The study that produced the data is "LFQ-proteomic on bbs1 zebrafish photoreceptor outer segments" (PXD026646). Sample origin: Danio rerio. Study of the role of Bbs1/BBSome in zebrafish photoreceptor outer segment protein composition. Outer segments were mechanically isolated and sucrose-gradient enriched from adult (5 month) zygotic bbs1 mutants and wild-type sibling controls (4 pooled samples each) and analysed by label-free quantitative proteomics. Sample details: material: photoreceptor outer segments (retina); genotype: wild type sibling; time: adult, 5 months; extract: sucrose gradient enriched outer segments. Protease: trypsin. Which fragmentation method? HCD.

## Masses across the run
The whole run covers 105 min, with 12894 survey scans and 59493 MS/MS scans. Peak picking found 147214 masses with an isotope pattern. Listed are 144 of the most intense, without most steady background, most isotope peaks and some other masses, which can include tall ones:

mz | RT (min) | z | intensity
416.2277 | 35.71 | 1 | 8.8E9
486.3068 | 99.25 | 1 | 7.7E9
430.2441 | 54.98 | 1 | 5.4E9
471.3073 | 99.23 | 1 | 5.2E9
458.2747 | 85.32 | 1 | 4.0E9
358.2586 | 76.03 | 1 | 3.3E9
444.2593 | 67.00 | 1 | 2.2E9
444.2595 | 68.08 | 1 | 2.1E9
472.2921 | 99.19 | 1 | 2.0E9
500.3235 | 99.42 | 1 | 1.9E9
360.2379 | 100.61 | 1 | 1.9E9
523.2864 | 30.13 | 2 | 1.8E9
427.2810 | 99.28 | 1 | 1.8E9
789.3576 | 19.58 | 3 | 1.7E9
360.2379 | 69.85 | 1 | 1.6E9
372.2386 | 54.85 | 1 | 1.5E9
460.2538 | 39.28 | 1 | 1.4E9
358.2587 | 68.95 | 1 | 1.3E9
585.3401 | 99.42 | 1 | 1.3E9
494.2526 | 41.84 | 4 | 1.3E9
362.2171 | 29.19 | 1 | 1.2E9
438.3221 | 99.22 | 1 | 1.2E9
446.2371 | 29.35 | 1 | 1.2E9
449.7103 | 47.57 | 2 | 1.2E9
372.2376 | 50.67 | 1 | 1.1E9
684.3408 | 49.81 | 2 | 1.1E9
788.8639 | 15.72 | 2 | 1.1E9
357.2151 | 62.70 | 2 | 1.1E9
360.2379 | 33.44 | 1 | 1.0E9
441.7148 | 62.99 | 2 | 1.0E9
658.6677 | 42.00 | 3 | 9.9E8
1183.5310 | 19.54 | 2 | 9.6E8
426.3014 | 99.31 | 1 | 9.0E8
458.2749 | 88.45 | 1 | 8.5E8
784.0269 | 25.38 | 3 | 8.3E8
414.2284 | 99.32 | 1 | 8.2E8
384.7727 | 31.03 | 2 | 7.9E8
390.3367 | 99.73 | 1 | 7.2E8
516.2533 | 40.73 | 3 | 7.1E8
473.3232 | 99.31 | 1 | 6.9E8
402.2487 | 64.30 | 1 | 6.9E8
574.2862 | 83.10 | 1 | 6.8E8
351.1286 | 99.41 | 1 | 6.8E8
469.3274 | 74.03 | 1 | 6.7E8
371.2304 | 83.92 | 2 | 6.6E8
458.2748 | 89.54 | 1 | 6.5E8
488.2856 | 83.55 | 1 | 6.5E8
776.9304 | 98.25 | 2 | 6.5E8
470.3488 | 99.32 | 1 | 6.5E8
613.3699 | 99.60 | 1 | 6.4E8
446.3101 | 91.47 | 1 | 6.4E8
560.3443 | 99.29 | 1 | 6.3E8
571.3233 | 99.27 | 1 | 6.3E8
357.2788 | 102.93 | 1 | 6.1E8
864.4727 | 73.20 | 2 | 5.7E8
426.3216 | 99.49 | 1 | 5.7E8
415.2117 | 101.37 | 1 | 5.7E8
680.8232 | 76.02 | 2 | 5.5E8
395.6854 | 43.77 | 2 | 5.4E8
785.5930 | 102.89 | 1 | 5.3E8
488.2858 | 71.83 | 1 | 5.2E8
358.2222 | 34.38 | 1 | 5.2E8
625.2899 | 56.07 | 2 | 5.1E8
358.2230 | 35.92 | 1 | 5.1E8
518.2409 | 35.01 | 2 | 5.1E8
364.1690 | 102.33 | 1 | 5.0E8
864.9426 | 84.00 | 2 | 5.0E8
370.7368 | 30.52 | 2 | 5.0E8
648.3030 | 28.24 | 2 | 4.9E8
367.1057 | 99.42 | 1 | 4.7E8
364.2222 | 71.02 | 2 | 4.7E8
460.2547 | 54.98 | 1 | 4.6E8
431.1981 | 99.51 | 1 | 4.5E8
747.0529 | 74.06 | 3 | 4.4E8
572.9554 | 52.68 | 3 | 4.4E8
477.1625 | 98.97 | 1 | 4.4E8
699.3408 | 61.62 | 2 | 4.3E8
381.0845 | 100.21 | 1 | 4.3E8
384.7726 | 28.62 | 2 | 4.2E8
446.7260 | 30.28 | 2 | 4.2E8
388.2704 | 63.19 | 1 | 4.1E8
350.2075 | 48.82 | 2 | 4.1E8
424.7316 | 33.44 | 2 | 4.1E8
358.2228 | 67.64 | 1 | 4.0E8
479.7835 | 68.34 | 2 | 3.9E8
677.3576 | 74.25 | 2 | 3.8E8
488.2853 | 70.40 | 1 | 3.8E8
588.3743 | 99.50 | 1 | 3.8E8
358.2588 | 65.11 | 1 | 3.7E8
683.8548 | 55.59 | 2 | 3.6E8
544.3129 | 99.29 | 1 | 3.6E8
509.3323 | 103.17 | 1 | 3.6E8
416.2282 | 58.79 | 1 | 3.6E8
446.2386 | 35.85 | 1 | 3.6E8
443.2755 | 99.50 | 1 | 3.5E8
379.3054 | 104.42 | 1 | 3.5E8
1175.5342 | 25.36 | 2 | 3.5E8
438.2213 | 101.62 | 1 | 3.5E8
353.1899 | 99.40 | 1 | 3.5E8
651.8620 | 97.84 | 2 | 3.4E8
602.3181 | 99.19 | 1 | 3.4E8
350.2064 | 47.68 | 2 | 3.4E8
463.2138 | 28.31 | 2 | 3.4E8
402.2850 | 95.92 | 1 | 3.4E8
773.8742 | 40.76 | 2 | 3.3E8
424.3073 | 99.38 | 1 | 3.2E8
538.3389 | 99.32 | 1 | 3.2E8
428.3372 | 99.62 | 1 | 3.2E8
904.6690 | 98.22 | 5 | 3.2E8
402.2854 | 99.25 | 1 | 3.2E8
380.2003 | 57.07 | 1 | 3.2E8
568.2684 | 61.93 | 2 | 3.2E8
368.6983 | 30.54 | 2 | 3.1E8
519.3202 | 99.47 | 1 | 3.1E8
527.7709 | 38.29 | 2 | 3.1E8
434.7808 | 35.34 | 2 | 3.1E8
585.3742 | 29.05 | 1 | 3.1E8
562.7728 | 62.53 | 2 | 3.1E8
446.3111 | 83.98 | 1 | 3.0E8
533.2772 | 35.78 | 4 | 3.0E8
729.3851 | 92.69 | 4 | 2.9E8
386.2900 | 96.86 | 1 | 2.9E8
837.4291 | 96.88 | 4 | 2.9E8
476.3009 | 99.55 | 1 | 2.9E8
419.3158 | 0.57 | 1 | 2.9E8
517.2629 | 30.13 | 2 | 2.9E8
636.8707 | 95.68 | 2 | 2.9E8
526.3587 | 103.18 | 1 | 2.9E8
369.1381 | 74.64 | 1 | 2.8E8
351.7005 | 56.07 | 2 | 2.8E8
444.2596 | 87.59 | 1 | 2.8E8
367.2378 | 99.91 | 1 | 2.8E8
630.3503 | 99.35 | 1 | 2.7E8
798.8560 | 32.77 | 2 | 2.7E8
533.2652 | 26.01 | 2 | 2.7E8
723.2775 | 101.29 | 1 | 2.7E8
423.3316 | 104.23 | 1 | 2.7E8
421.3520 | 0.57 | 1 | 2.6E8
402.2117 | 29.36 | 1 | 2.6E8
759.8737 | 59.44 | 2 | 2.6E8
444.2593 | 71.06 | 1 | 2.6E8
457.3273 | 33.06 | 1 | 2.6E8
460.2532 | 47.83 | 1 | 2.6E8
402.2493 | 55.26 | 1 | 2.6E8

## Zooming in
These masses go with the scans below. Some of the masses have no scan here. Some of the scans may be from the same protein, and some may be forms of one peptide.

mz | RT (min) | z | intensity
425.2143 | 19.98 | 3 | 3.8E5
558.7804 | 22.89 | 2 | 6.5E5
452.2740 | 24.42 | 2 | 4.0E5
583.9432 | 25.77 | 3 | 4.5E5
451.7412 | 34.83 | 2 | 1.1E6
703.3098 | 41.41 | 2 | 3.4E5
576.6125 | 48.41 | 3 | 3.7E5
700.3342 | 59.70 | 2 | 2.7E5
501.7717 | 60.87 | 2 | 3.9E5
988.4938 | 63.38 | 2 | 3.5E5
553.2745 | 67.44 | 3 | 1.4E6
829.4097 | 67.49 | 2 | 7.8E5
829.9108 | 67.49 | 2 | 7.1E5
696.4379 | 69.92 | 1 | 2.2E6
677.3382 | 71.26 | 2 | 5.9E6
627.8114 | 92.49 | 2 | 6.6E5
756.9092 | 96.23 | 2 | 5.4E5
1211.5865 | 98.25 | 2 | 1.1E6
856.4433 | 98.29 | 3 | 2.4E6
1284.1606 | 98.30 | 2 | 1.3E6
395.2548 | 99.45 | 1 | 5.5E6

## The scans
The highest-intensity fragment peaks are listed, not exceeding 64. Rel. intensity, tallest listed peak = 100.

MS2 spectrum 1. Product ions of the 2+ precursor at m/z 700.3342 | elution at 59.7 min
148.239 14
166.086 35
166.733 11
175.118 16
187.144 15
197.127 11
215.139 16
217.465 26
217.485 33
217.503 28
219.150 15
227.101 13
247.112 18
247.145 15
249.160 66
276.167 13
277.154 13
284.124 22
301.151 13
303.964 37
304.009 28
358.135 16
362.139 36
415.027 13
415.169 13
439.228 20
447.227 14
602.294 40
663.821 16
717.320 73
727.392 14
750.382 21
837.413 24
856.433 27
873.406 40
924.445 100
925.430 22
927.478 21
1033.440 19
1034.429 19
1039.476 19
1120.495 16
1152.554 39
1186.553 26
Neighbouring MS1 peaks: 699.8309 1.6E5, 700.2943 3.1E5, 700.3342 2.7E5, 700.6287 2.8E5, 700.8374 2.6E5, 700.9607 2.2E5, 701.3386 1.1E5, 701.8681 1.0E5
Best hit: VM[Oxidation]DISSGEEFLR via the M+1 peak (99%)
Marked peaks:
148.239 14 unassigned
166.086 35 unassigned
166.733 11 unassigned
175.118 16 y1
187.144 15 unassigned
197.127 11 unassigned
215.139 16 unassigned
217.465 26 unassigned
217.485 33 unassigned
217.503 28 unassigned
219.150 15 unassigned
227.101 13 unassigned
247.112 18 b2
247.145 15 unassigned
249.160 66 unassigned
276.167 13 unassigned
277.154 13 unassigned
284.124 22 unassigned
301.151 13 unassigned
303.964 37 unassigned
304.009 28 unassigned
358.135 16 unassigned
362.139 36 b3
415.027 13 unassigned
415.169 13 unassigned
439.228 20 unassigned
447.227 14 unassigned
602.294 40 unassigned
663.821 16 unassigned
717.320 73 unassigned
727.392 14 unassigned
750.382 21 y6
837.413 24 y7
856.433 27 unassigned
873.406 40 unassigned
924.445 100 y8
925.430 22 unassigned
927.478 21 unassigned
1033.440 19 unassigned
1034.429 19 unassigned
1039.476 19 unassigned
1120.495 16 unassigned
1152.554 39 y10
1186.553 26 unassigned

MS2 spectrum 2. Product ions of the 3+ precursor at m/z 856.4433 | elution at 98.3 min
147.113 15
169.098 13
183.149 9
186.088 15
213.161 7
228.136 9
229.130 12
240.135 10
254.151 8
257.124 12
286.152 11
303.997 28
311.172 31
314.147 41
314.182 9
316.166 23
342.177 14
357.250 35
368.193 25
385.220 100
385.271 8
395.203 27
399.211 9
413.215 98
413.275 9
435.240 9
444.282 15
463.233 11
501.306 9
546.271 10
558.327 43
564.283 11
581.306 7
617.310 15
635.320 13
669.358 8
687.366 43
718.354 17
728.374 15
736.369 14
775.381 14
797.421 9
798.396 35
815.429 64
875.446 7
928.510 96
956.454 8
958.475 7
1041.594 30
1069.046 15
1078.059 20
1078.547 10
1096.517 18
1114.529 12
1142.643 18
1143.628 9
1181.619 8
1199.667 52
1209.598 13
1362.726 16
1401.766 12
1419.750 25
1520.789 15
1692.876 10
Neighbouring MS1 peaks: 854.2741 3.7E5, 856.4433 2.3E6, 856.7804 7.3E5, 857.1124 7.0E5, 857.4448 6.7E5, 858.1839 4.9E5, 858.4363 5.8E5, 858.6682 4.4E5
Best hit: AGGAGVPAFFTATGYGTLIQEGGSPIK (99%)
Marked peaks:
147.113 15 y1
169.098 13 int PA
183.149 9 unassigned
186.088 15 b3
213.161 7 unassigned
228.136 9 int AGV
229.130 12 a4
240.135 10 unassigned
254.151 8 int GVP
257.124 12 b4
286.152 11 a5
303.997 28 unassigned
311.172 31 unassigned
314.147 41 b5
314.182 9 unassigned
316.166 23 int PAF
342.177 14 unassigned
357.250 35 y3
368.193 25 unassigned
385.220 100 a6
385.271 8 unassigned
395.203 27 b6-H2O
399.211 9 y8-H2O^2+
413.215 98 b6
413.275 9 unassigned
435.240 9 unassigned
444.282 15 y4
463.233 11 int PAFF
501.306 9 y5
546.271 10 unassigned
558.327 43 y6
564.283 11 int PAFFT
581.306 7 b8
617.310 15 unassigned
635.320 13 int PAFFTA
669.358 8 y7-H2O
687.366 43 y7
718.354 17 unassigned
728.374 15 b9
736.369 14 unassigned
775.381 14 unassigned
797.421 9 y8-H2O
798.396 35 y8-NH3
815.429 64 y8
875.446 7 b10
928.510 96 y9
956.454 8 unassigned
958.475 7 b11-H2O
1041.594 30 y10
1069.046 15 y21-H2O^2+
1078.059 20 y21^2+
1078.547 10 unassigned
1096.517 18 unassigned
1114.529 12 unassigned
1142.643 18 y11
1143.628 9 unassigned
1181.619 8 unassigned
1199.667 52 y12
1209.598 13 unassigned
1362.726 16 y13
1401.766 12 unassigned
1419.750 25 y14
1520.789 15 y15
1692.876 10 y17

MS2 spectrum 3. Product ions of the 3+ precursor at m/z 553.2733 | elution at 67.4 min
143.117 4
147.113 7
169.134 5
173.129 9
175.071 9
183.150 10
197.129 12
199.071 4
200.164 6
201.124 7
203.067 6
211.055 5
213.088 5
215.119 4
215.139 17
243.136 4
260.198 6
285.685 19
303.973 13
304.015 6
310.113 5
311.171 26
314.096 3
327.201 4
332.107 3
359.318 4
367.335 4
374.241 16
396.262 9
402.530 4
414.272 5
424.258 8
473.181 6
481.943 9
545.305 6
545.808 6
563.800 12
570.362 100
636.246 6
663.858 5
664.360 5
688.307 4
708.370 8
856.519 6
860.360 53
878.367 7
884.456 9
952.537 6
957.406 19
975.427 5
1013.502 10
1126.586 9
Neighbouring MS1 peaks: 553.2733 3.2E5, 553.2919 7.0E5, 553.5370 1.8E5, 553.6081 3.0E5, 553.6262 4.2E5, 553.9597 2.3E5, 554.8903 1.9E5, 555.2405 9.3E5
Best hit: DSETVLEGFHEGPLK (99%)
Marked peaks:
143.117 4 unassigned
147.113 7 y1
169.134 5 unassigned
173.129 9 unassigned
175.071 9 a2
183.150 10 unassigned
197.129 12 unassigned
199.071 4 unassigned
200.164 6 unassigned
201.124 7 unassigned
203.067 6 b2
211.055 5 unassigned
213.088 5 unassigned
215.119 4 unassigned
215.139 17 unassigned
243.136 4 unassigned
260.198 6 y2
285.685 19 unassigned
303.973 13 unassigned
304.015 6 unassigned
310.113 5 unassigned
311.171 26 unassigned
314.096 3 b3-H2O
327.201 4 unassigned
332.107 3 b3
359.318 4 unassigned
367.335 4 unassigned
374.241 16 unassigned
396.262 9 y4-H2O
402.530 4 unassigned
414.272 5 y4
424.258 8 unassigned
473.181 6 unassigned
481.943 9 unassigned
545.305 6 unassigned
545.808 6 unassigned
563.800 12 y10^2+
570.362 100 unassigned
636.246 6 unassigned
663.858 5 y12^2+
664.360 5 y12^2+ 13C
688.307 4 unassigned
708.370 8 unassigned
856.519 6 unassigned
860.360 53 unassigned
878.367 7 unassigned
884.456 9 y8
952.537 6 unassigned
957.406 19 unassigned
975.427 5 unassigned
1013.502 10 y9
1126.586 9 y10
Another precursor seems to contribute: EIYYHGDPIPVNIK, charge 3, m/z 553.29; its peaks: b2 243.136, y3 374.241, y5 570.362, b7 878.367, b8 975.427

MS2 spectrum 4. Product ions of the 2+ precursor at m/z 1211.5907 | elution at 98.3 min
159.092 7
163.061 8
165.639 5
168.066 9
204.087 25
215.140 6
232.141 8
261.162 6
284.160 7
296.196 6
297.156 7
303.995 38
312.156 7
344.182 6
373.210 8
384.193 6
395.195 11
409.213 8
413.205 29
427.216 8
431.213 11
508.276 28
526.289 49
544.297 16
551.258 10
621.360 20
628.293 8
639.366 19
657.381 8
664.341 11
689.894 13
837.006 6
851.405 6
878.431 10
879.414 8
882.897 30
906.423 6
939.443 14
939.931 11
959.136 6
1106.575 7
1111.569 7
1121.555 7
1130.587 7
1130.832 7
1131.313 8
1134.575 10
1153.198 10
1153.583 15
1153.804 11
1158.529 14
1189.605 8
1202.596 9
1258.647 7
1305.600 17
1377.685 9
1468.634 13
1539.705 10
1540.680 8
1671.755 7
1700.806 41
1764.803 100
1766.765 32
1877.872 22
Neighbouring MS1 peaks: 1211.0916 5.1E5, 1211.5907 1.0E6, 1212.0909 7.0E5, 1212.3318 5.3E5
Best hit: ETVTILPGAAYFSSDESFAM[Oxidation]IR via the M+1 peak (90%)
Marked peaks:
159.092 7 unassigned
163.061 8 unassigned
165.639 5 unassigned
168.066 9 unassigned
204.087 25 unassigned
215.140 6 int TI
232.141 8 unassigned
261.162 6 unassigned
284.160 7 unassigned
296.196 6 unassigned
297.156 7 int PGAA
303.995 38 unassigned
312.156 7 b3-H2O
344.182 6 unassigned
373.210 8 unassigned
384.193 6 unassigned
395.195 11 unassigned
409.213 8 unassigned
413.205 29 b4-H2O
427.216 8 unassigned
431.213 11 b4
508.276 28 unassigned
526.289 49 b5-H2O
544.297 16 b5
551.258 10 unassigned
621.360 20 unassigned
628.293 8 unassigned
639.366 19 b6-H2O
657.381 8 b6
664.341 11 unassigned
689.894 13 unassigned
837.006 6 unassigned
851.405 6 y7-H2O
878.431 10 unassigned
879.414 8 unassigned
882.897 30 y16^2+
906.423 6 unassigned
939.443 14 y17^2+
939.931 11 unassigned
959.136 6 unassigned
1106.575 7 unassigned
1111.569 7 unassigned
1121.555 7 unassigned
1130.587 7 unassigned
1130.832 7 unassigned
1131.313 8 unassigned
1134.575 10 unassigned
1153.198 10 unassigned
1153.583 15 unassigned
1153.804 11 unassigned
1158.529 14 y10
1189.605 8 unassigned
1202.596 9 unassigned
1258.647 7 unassigned
1305.600 17 y11
1377.685 9 unassigned
1468.634 13 y12
1539.705 10 y13
1540.680 8 unassigned
1671.755 7 unassigned
1700.806 41 unassigned
1764.803 100 y16
1766.765 32 unassigned
1877.872 22 y17

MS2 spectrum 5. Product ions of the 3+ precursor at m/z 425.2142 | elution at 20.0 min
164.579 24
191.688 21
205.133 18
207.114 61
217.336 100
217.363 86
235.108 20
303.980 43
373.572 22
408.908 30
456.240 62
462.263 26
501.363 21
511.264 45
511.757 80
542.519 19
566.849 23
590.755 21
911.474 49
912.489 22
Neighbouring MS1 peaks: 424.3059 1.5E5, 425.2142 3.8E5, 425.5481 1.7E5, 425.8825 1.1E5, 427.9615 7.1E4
Best hit: YAQPNTHSSIR (90%)
Marked peaks:
164.579 24 unassigned
191.688 21 unassigned
205.133 18 unassigned
207.114 61 a2
217.336 100 unassigned
217.363 86 unassigned
235.108 20 b2
303.980 43 unassigned
373.572 22 unassigned
408.908 30 unassigned
456.240 62 y8^2+
462.263 26 y4
501.363 21 unassigned
511.264 45 y9-H2O^2+
511.757 80 y9-NH3^2+
542.519 19 unassigned
566.849 23 unassigned
590.755 21 unassigned
911.474 49 y8
912.489 22 unassigned

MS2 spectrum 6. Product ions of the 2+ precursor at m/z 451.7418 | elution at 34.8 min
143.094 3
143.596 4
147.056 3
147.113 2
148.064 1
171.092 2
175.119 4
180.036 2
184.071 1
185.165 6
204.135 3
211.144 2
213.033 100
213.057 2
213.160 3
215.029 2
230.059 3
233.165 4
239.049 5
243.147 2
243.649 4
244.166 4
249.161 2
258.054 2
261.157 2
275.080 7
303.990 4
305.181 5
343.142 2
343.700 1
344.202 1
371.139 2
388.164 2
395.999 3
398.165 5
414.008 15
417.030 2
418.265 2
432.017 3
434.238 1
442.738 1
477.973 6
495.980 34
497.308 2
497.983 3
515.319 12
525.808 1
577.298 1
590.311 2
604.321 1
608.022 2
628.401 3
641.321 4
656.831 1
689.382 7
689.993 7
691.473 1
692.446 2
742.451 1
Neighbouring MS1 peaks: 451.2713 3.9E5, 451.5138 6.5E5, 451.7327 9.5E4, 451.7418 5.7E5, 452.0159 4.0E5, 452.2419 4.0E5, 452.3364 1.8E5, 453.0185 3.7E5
Best hit: C[Carbamidomethyl]NLPLTGK (90%)
Marked peaks:
143.094 3 unassigned
143.596 4 unassigned
147.056 3 unassigned
147.113 2 y1
148.064 1 unassigned
171.092 2 unassigned
175.119 4 unassigned
180.036 2 unassigned
184.071 1 unassigned
185.165 6 unassigned
204.135 3 y2
211.144 2 unassigned
213.033 100 unassigned
213.057 2 unassigned
213.160 3 unassigned
215.029 2 unassigned
230.059 3 unassigned
233.165 4 unassigned
239.049 5 unassigned
243.147 2 unassigned
243.649 4 unassigned
244.166 4 unassigned
249.161 2 unassigned
258.054 2 b2-NH3
261.157 2 unassigned
275.080 7 b2
303.990 4 unassigned
305.181 5 y3
343.142 2 unassigned
343.700 1 unassigned
344.202 1 unassigned
371.139 2 b3-NH3
388.164 2 b3
395.999 3 unassigned
398.165 5 unassigned
414.008 15 unassigned
417.030 2 unassigned
418.265 2 y4
432.017 3 unassigned
434.238 1 unassigned
442.738 1 precursor-H2O^2+
477.973 6 unassigned
495.980 34 unassigned
497.308 2 y5-H2O
497.983 3 unassigned
515.319 12 y5
525.808 1 unassigned
577.298 1 unassigned
590.311 2 unassigned
604.321 1 unassigned
608.022 2 unassigned
628.401 3 y6
641.321 4 unassigned
656.831 1 unassigned
689.382 7 unassigned
689.993 7 unassigned
691.473 1 unassigned
692.446 2 unassigned
742.451 1 y7

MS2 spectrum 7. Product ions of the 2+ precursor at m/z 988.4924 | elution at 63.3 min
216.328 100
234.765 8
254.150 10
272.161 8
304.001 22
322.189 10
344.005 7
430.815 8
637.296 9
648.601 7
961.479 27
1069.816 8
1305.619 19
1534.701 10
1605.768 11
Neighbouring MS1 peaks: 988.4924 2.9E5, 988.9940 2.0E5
Best hit: ALSVAGTADTQPQVAEDFR (90%)
Marked peaks:
216.328 100 unassigned
234.765 8 unassigned
254.150 10 b3-H2O
272.161 8 b3
304.001 22 unassigned
322.189 10 y2
344.005 7 unassigned
430.815 8 unassigned
637.296 9 y5
648.601 7 unassigned
961.479 27 y8
1069.816 8 unassigned
1305.619 19 y11
1534.701 10 y14
1605.768 11 y15

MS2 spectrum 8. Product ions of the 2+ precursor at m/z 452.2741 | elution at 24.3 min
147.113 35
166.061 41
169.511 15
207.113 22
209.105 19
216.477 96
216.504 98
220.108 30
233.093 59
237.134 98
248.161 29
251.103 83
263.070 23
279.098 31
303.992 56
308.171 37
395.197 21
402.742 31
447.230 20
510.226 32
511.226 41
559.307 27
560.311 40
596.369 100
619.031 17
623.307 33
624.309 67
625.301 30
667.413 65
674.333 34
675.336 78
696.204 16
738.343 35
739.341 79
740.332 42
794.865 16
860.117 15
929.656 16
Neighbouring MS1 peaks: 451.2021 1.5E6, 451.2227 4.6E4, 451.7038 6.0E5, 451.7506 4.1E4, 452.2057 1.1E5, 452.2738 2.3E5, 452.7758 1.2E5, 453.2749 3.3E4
Best hit: VHAPPAALK (75%)
Marked peaks:
147.113 35 y1
166.061 41 unassigned
169.511 15 unassigned
207.113 22 unassigned
209.105 19 unassigned
216.477 96 unassigned
216.504 98 unassigned
220.108 30 unassigned
233.093 59 unassigned
237.134 98 b2
248.161 29 unassigned
251.103 83 unassigned
263.070 23 unassigned
279.098 31 unassigned
303.992 56 unassigned
308.171 37 b3
395.197 21 unassigned
402.742 31 y8^2+
447.230 20 unassigned
510.226 32 unassigned
511.226 41 unassigned
559.307 27 unassigned
560.311 40 unassigned
596.369 100 y6
619.031 17 unassigned
623.307 33 unassigned
624.309 67 unassigned
625.301 30 unassigned
667.413 65 y7
674.333 34 unassigned
675.336 78 unassigned
696.204 16 unassigned
738.343 35 unassigned
739.341 79 unassigned
740.332 42 unassigned
794.865 16 unassigned
860.117 15 unassigned
929.656 16 unassigned

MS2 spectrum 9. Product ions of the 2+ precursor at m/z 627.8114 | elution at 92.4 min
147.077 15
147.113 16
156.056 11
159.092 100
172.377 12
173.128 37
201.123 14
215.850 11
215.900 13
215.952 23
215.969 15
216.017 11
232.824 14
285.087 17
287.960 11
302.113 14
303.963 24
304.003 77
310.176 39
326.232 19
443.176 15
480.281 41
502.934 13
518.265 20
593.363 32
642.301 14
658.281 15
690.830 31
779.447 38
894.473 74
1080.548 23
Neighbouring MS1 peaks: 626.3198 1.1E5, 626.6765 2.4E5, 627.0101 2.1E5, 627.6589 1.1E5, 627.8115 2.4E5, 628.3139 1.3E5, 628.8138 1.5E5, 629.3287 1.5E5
Best hit: SSWDWIGIYK (99%)
Marked peaks:
147.077 15 a2
147.113 16 y1
156.056 11 unassigned
159.092 100 imm. W
172.377 12 unassigned
173.128 37 unassigned
201.123 14 unassigned
215.850 11 unassigned
215.900 13 unassigned
215.952 23 unassigned
215.969 15 unassigned
216.017 11 unassigned
232.824 14 unassigned
285.087 17 unassigned
287.960 11 unassigned
302.113 14 int WD
303.963 24 unassigned
304.003 77 unassigned
310.176 39 y2
326.232 19 unassigned
443.176 15 unassigned
480.281 41 y4
502.934 13 unassigned
518.265 20 unassigned
593.363 32 y5
642.301 14 unassigned
658.281 15 unassigned
690.830 31 unassigned
779.447 38 y6
894.473 74 y7
1080.548 23 y8

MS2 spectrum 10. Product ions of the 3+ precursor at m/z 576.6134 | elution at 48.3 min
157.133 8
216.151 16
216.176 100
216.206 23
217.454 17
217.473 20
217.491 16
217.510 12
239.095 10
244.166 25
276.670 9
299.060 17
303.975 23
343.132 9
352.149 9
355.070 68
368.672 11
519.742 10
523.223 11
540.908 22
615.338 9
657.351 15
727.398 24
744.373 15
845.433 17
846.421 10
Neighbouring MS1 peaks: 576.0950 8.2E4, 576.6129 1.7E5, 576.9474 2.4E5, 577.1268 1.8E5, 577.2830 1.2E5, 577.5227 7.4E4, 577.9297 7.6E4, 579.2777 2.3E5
Best hit: QEHQVNFTEEELPK (90%)
Marked peaks:
157.133 8 unassigned
216.151 16 unassigned
216.176 100 unassigned
216.206 23 unassigned
217.454 17 unassigned
217.473 20 unassigned
217.491 16 unassigned
217.510 12 unassigned
239.095 10 unassigned
244.166 25 y2
276.670 9 unassigned
299.060 17 unassigned
303.975 23 unassigned
343.132 9 unassigned
352.149 9 unassigned
355.070 68 unassigned
368.672 11 b6^2+
519.742 10 unassigned
523.223 11 b4
540.908 22 unassigned
615.338 9 y5
657.351 15 unassigned
727.398 24 unassigned
744.373 15 y6
845.433 17 y7
846.421 10 unassigned

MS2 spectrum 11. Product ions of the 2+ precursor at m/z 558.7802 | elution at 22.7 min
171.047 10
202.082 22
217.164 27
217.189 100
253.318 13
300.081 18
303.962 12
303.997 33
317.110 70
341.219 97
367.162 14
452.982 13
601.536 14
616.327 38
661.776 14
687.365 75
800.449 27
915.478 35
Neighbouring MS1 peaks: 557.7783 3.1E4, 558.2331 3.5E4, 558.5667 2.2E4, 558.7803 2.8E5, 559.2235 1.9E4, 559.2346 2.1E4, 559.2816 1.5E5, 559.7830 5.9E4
Best hit: SNDLASSTPPK (99%)
Marked peaks:
171.047 10 unassigned
202.082 22 b2
217.164 27 unassigned
217.189 100 unassigned
253.318 13 unassigned
300.081 18 b3-NH3
303.962 12 unassigned
303.997 33 unassigned
317.110 70 b3
341.219 97 y3
367.162 14 unassigned
452.982 13 unassigned
601.536 14 unassigned
616.327 38 y6
661.776 14 unassigned
687.365 75 y7
800.449 27 y8
915.478 35 y9

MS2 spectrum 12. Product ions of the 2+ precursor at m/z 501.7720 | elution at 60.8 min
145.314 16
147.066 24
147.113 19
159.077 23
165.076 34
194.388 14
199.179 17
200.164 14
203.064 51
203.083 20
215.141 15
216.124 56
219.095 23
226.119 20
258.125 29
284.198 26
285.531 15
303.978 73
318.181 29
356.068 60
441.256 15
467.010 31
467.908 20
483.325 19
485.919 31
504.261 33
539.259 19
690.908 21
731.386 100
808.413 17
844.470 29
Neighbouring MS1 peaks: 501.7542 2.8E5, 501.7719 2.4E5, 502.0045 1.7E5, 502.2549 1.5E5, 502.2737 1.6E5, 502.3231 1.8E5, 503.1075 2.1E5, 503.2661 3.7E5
Best hit: TGLGGIWGNK (99%)
Marked peaks:
145.314 16 unassigned
147.066 24 unassigned
147.113 19 y1
159.077 23 b2
165.076 34 unassigned
194.388 14 unassigned
199.179 17 unassigned
200.164 14 unassigned
203.064 51 unassigned
203.083 20 unassigned
215.141 15 unassigned
216.124 56 unassigned
219.095 23 unassigned
226.119 20 unassigned
258.125 29 unassigned
284.198 26 unassigned
285.531 15 unassigned
303.978 73 unassigned
318.181 29 y3
356.068 60 unassigned
441.256 15 unassigned
467.010 31 unassigned
467.908 20 unassigned
483.325 19 unassigned
485.919 31 unassigned
504.261 33 y4
539.259 19 unassigned
690.908 21 unassigned
731.386 100 y7
808.413 17 unassigned
844.470 29 y8

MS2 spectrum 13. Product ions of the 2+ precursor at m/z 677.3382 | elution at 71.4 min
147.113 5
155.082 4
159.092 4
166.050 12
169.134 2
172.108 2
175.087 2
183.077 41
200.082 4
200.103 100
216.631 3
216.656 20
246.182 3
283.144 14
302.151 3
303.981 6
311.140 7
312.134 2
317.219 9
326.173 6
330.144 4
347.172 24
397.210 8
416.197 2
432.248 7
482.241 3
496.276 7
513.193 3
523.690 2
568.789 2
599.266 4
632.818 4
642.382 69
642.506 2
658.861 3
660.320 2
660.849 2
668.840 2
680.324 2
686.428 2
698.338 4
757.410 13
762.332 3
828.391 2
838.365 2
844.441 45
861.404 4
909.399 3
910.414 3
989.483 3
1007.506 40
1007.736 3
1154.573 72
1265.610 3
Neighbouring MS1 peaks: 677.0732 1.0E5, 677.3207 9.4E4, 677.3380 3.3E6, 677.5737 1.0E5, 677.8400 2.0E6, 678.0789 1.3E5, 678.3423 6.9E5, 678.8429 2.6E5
Best hit: AQFYSDPLDAVK (99%)
Marked peaks:
147.113 5 y1
155.082 4 unassigned
159.092 4 unassigned
166.050 12 unassigned
169.134 2 unassigned
172.108 2 a2
175.087 2 unassigned
183.077 41 b2-NH3
200.082 4 unassigned
200.103 100 b2
216.631 3 unassigned
216.656 20 unassigned
246.182 3 y2
283.144 14 int FY-CO
302.151 3 unassigned
303.981 6 unassigned
311.140 7 int FY
312.134 2 unassigned
317.219 9 y3
326.173 6 int DPL
330.144 4 b3-NH3
347.172 24 b3
397.210 8 int PLDA
416.197 2 unassigned
432.248 7 y4
482.241 3 unassigned
496.276 7 int PLDAV
513.193 3 unassigned
523.690 2 unassigned
568.789 2 y10-H2O^2+
599.266 4 unassigned
632.818 4 y11-H2O^2+
642.382 69 y6
642.506 2 unassigned
658.861 3 unassigned
660.320 2 unassigned
660.849 2 unassigned
668.840 2 unassigned
680.324 2 unassigned
686.428 2 unassigned
698.338 4 unassigned
757.410 13 y7
762.332 3 unassigned
828.391 2 unassigned
838.365 2 unassigned
844.441 45 y8
861.404 4 unassigned
909.399 3 unassigned
910.414 3 unassigned
989.483 3 unassigned
1007.506 40 y9
1007.736 3 unassigned
1154.573 72 y10
1265.610 3 y11-NH3

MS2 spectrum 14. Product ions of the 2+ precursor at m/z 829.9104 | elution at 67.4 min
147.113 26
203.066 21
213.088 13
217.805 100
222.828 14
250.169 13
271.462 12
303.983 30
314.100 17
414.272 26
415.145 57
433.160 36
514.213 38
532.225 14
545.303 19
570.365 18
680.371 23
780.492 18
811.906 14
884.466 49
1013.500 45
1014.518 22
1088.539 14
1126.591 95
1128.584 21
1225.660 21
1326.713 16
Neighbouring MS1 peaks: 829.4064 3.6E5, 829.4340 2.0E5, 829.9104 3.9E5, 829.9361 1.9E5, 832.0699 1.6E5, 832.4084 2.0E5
Best hit: DSETVLEGFHEGPLK via the M+1 peak (99%)
Marked peaks:
147.113 26 y1
203.066 21 b2
213.088 13 unassigned
217.805 100 unassigned
222.828 14 unassigned
250.169 13 unassigned
271.462 12 unassigned
303.983 30 unassigned
314.100 17 b3-H2O
414.272 26 y4
415.145 57 b4-H2O
433.160 36 b4
514.213 38 b5-H2O
532.225 14 b5
545.303 19 unassigned
570.365 18 unassigned
680.371 23 y6
780.492 18 unassigned
811.906 14 unassigned
884.466 49 y8
1013.500 45 y9
1014.518 22 unassigned
1088.539 14 unassigned
1126.591 95 y10
1128.584 21 unassigned
1225.660 21 y11
1326.713 16 y12

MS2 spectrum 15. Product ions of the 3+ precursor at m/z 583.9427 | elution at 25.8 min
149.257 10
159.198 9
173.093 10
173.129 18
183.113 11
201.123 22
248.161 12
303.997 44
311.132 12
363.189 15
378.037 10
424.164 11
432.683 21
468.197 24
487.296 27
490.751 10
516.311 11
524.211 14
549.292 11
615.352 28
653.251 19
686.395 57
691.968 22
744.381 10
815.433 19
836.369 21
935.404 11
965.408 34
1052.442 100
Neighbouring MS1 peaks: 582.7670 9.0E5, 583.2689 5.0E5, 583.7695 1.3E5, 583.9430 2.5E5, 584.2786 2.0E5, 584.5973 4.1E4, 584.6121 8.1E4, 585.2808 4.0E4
Best hit: PSSHDEPNAEAQAQLR (90%)
Marked peaks:
149.257 10 unassigned
159.198 9 unassigned
173.093 10 unassigned
173.129 18 unassigned
183.113 11 unassigned
201.123 22 unassigned
248.161 12 unassigned
303.997 44 unassigned
311.132 12 unassigned
363.189 15 unassigned
378.037 10 unassigned
424.164 11 b8-NH3^2+
432.683 21 b8^2+
468.197 24 b9^2+
487.296 27 y4
490.751 10 unassigned
516.311 11 unassigned
524.211 14 b5
549.292 11 y10^2+
615.352 28 y5
653.251 19 b6
686.395 57 y6
691.968 22 unassigned
744.381 10 unassigned
815.433 19 y7
836.369 21 unassigned
935.404 11 unassigned
965.408 34 unassigned
1052.442 100 unassigned

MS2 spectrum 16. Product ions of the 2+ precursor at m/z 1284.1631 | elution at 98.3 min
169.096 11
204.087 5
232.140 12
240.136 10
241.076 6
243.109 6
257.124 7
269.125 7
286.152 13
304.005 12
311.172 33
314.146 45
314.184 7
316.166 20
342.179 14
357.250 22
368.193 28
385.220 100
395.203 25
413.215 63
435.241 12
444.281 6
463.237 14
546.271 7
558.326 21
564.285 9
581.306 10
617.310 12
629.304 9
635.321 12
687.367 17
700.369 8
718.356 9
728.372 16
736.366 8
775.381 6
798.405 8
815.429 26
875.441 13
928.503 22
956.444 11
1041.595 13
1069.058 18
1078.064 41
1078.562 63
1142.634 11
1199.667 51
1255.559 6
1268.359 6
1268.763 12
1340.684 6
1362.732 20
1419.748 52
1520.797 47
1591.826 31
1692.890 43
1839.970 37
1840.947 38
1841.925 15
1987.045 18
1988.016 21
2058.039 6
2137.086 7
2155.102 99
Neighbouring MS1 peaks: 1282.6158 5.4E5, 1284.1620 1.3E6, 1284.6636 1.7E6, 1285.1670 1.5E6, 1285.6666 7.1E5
Same neutral mass as scan 2, in a different charge state and at about the same time. The peaks in common include scan 2's y10, y11, y12, y13, y14, y15, y17 and y21^2+.
Best hit: AGGAGVPAFFTATGYGTLIQEGGSPIK (99%)
Marked peaks:
169.096 11 int PA
204.087 5 unassigned
232.140 12 unassigned
240.136 10 unassigned
241.076 6 unassigned
243.109 6 int GGAG
257.124 7 b4
269.125 7 unassigned
286.152 13 a5
304.005 12 unassigned
311.172 33 unassigned
314.146 45 b5
314.184 7 unassigned
316.166 20 int PAF
342.179 14 unassigned
357.250 22 y3
368.193 28 unassigned
385.220 100 a6
395.203 25 b6-H2O
413.215 63 b6
435.241 12 unassigned
444.281 6 y4
463.237 14 int PAFF
546.271 7 unassigned
558.326 21 y6
564.285 9 int PAFFT
581.306 10 b8
617.310 12 unassigned
629.304 9 unassigned
635.321 12 int PAFFTA
687.367 17 y7
700.369 8 unassigned
718.356 9 unassigned
728.372 16 b9
736.366 8 unassigned
775.381 6 unassigned
798.405 8 y8-NH3
815.429 26 y8
875.441 13 b10
928.503 22 y9
956.444 11 unassigned
1041.595 13 y10
1069.058 18 y21-H2O^2+
1078.064 41 y21^2+
1078.562 63 y21^2+ 13C
1142.634 11 y11
1199.667 51 y12
1255.559 6 unassigned
1268.359 6 unassigned
1268.763 12 unassigned
1340.684 6 unassigned
1362.732 20 y13
1419.748 52 y14
1520.797 47 y15
1591.826 31 y16
1692.890 43 y17
1839.970 37 y18
1840.947 38 unassigned
1841.925 15 unassigned
1987.045 18 y19
1988.016 21 unassigned
2058.039 6 y20
2137.086 7 y21-H2O
2155.102 99 y21

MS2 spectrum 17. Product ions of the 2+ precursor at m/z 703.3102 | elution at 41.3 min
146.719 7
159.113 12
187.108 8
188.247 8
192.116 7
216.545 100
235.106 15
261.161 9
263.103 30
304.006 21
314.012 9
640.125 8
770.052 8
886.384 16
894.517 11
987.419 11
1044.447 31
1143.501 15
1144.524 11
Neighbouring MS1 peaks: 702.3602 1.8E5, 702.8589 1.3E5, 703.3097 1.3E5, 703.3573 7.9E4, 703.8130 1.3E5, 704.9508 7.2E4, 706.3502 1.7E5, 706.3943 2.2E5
Best hit: FDVGTDTYDTSGK (90%)
Marked peaks:
146.719 7 unassigned
159.113 12 unassigned
187.108 8 y2-NH3
188.247 8 unassigned
192.116 7 unassigned
216.545 100 unassigned
235.106 15 a2
261.161 9 unassigned
263.103 30 b2
304.006 21 unassigned
314.012 9 unassigned
640.125 8 unassigned
770.052 8 unassigned
886.384 16 y8
894.517 11 unassigned
987.419 11 y9
1044.447 31 y10
1143.501 15 y11
1144.524 11 unassigned

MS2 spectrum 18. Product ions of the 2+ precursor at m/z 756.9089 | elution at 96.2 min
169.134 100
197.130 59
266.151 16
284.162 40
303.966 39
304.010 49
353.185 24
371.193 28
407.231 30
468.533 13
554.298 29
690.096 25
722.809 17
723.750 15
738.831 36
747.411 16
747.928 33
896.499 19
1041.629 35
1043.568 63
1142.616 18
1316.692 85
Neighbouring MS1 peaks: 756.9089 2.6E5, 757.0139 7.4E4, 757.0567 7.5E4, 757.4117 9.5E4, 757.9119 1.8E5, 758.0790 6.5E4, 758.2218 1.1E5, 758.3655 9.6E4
Best hit: PVSSVFTLQFPYK (99%)
Marked peaks:
169.134 100 a2
197.130 59 b2
266.151 16 b3-H2O
284.162 40 b3
303.966 39 unassigned
304.010 49 unassigned
353.185 24 b4-H2O
371.193 28 b4
407.231 30 y3
468.533 13 unassigned
554.298 29 y4
690.096 25 unassigned
722.809 17 unassigned
723.750 15 unassigned
738.831 36 unassigned
747.411 16 unassigned
747.928 33 unassigned
896.499 19 y7
1041.629 35 unassigned
1043.568 63 y8
1142.616 18 y9
1316.692 85 y11

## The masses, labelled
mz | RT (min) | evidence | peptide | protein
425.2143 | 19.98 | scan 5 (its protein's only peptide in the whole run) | YAQPNTHSSIR | pdcl (rests on one peptide)
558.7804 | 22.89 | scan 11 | SNDLASSTPPK | inpp5jb
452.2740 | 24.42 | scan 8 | VHAPPAALK (uncertain) | inpp5jb, if the peptide is right
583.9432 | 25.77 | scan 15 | PSSHDEPNAEAQAQLR | inpp5jb
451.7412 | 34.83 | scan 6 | C[Carbamidomethyl]NLPLTGK | oxct1a
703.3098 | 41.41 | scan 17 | FDVGTDTYDTSGK | inpp5jb
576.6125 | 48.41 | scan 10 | QEHQVNFTEEELPK | inpp5jb
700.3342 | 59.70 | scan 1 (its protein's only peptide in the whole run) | VM[Oxidation]DISSGEEFLR via the M+1 peak | pdcl (rests on one peptide)
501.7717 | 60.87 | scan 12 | TGLGGIWGNK | inpp5jb
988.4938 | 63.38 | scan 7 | ALSVAGTADTQPQVAEDFR | inpp5jb
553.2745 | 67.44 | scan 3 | DSETVLEGFHEGPLK | inpp5jb
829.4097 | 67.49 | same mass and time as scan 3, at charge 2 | DSETVLEGFHEGPLK | inpp5jb
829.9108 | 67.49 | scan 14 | DSETVLEGFHEGPLK via the M+1 peak | inpp5jb
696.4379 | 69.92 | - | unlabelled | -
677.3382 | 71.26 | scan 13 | AQFYSDPLDAVK | oxct1a
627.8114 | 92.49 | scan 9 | SSWDWIGIYK | inpp5jb
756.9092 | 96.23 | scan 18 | PVSSVFTLQFPYK | inpp5jb
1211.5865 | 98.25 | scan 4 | ETVTILPGAAYFSSDESFAM[Oxidation]IR via the M+1 peak | oxct1a
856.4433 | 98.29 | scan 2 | AGGAGVPAFFTATGYGTLIQEGGSPIK | oxct1a
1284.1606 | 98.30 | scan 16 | AGGAGVPAFFTATGYGTLIQEGGSPIK | oxct1a
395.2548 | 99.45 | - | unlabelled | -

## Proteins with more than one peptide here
- Scans 1 and 5: 2 peptides of Phosducin-like (pdcl, F1QTL0). These scans cover residues 162-173 and 279-289 of its 306 residues.
- Scans 2, 4, 6, 13 and 16: 4 peptides of Succinyl-CoA:3-ketoacid-coenzyme A transferase (oxct1a, Q6AZB2). These scans cover residues 47-58, 154-180, 376-397 and 463-470 of its 525 residues.
- Scans 3, 7, 9, 10, 11, 12, 14, 15, 17 and 18: 9 peptides of Phosphatidylinositol 4,5-bisphosphate 5-phosphatase A (inpp5jb, A0A8M1RLT2). These scans cover residues 13-23, 66-81, 129-147, 252-261, 360-374, 381-393, 450-462, 495-504 and 529-542 of its 657 residues. Scan 8 may belong here too.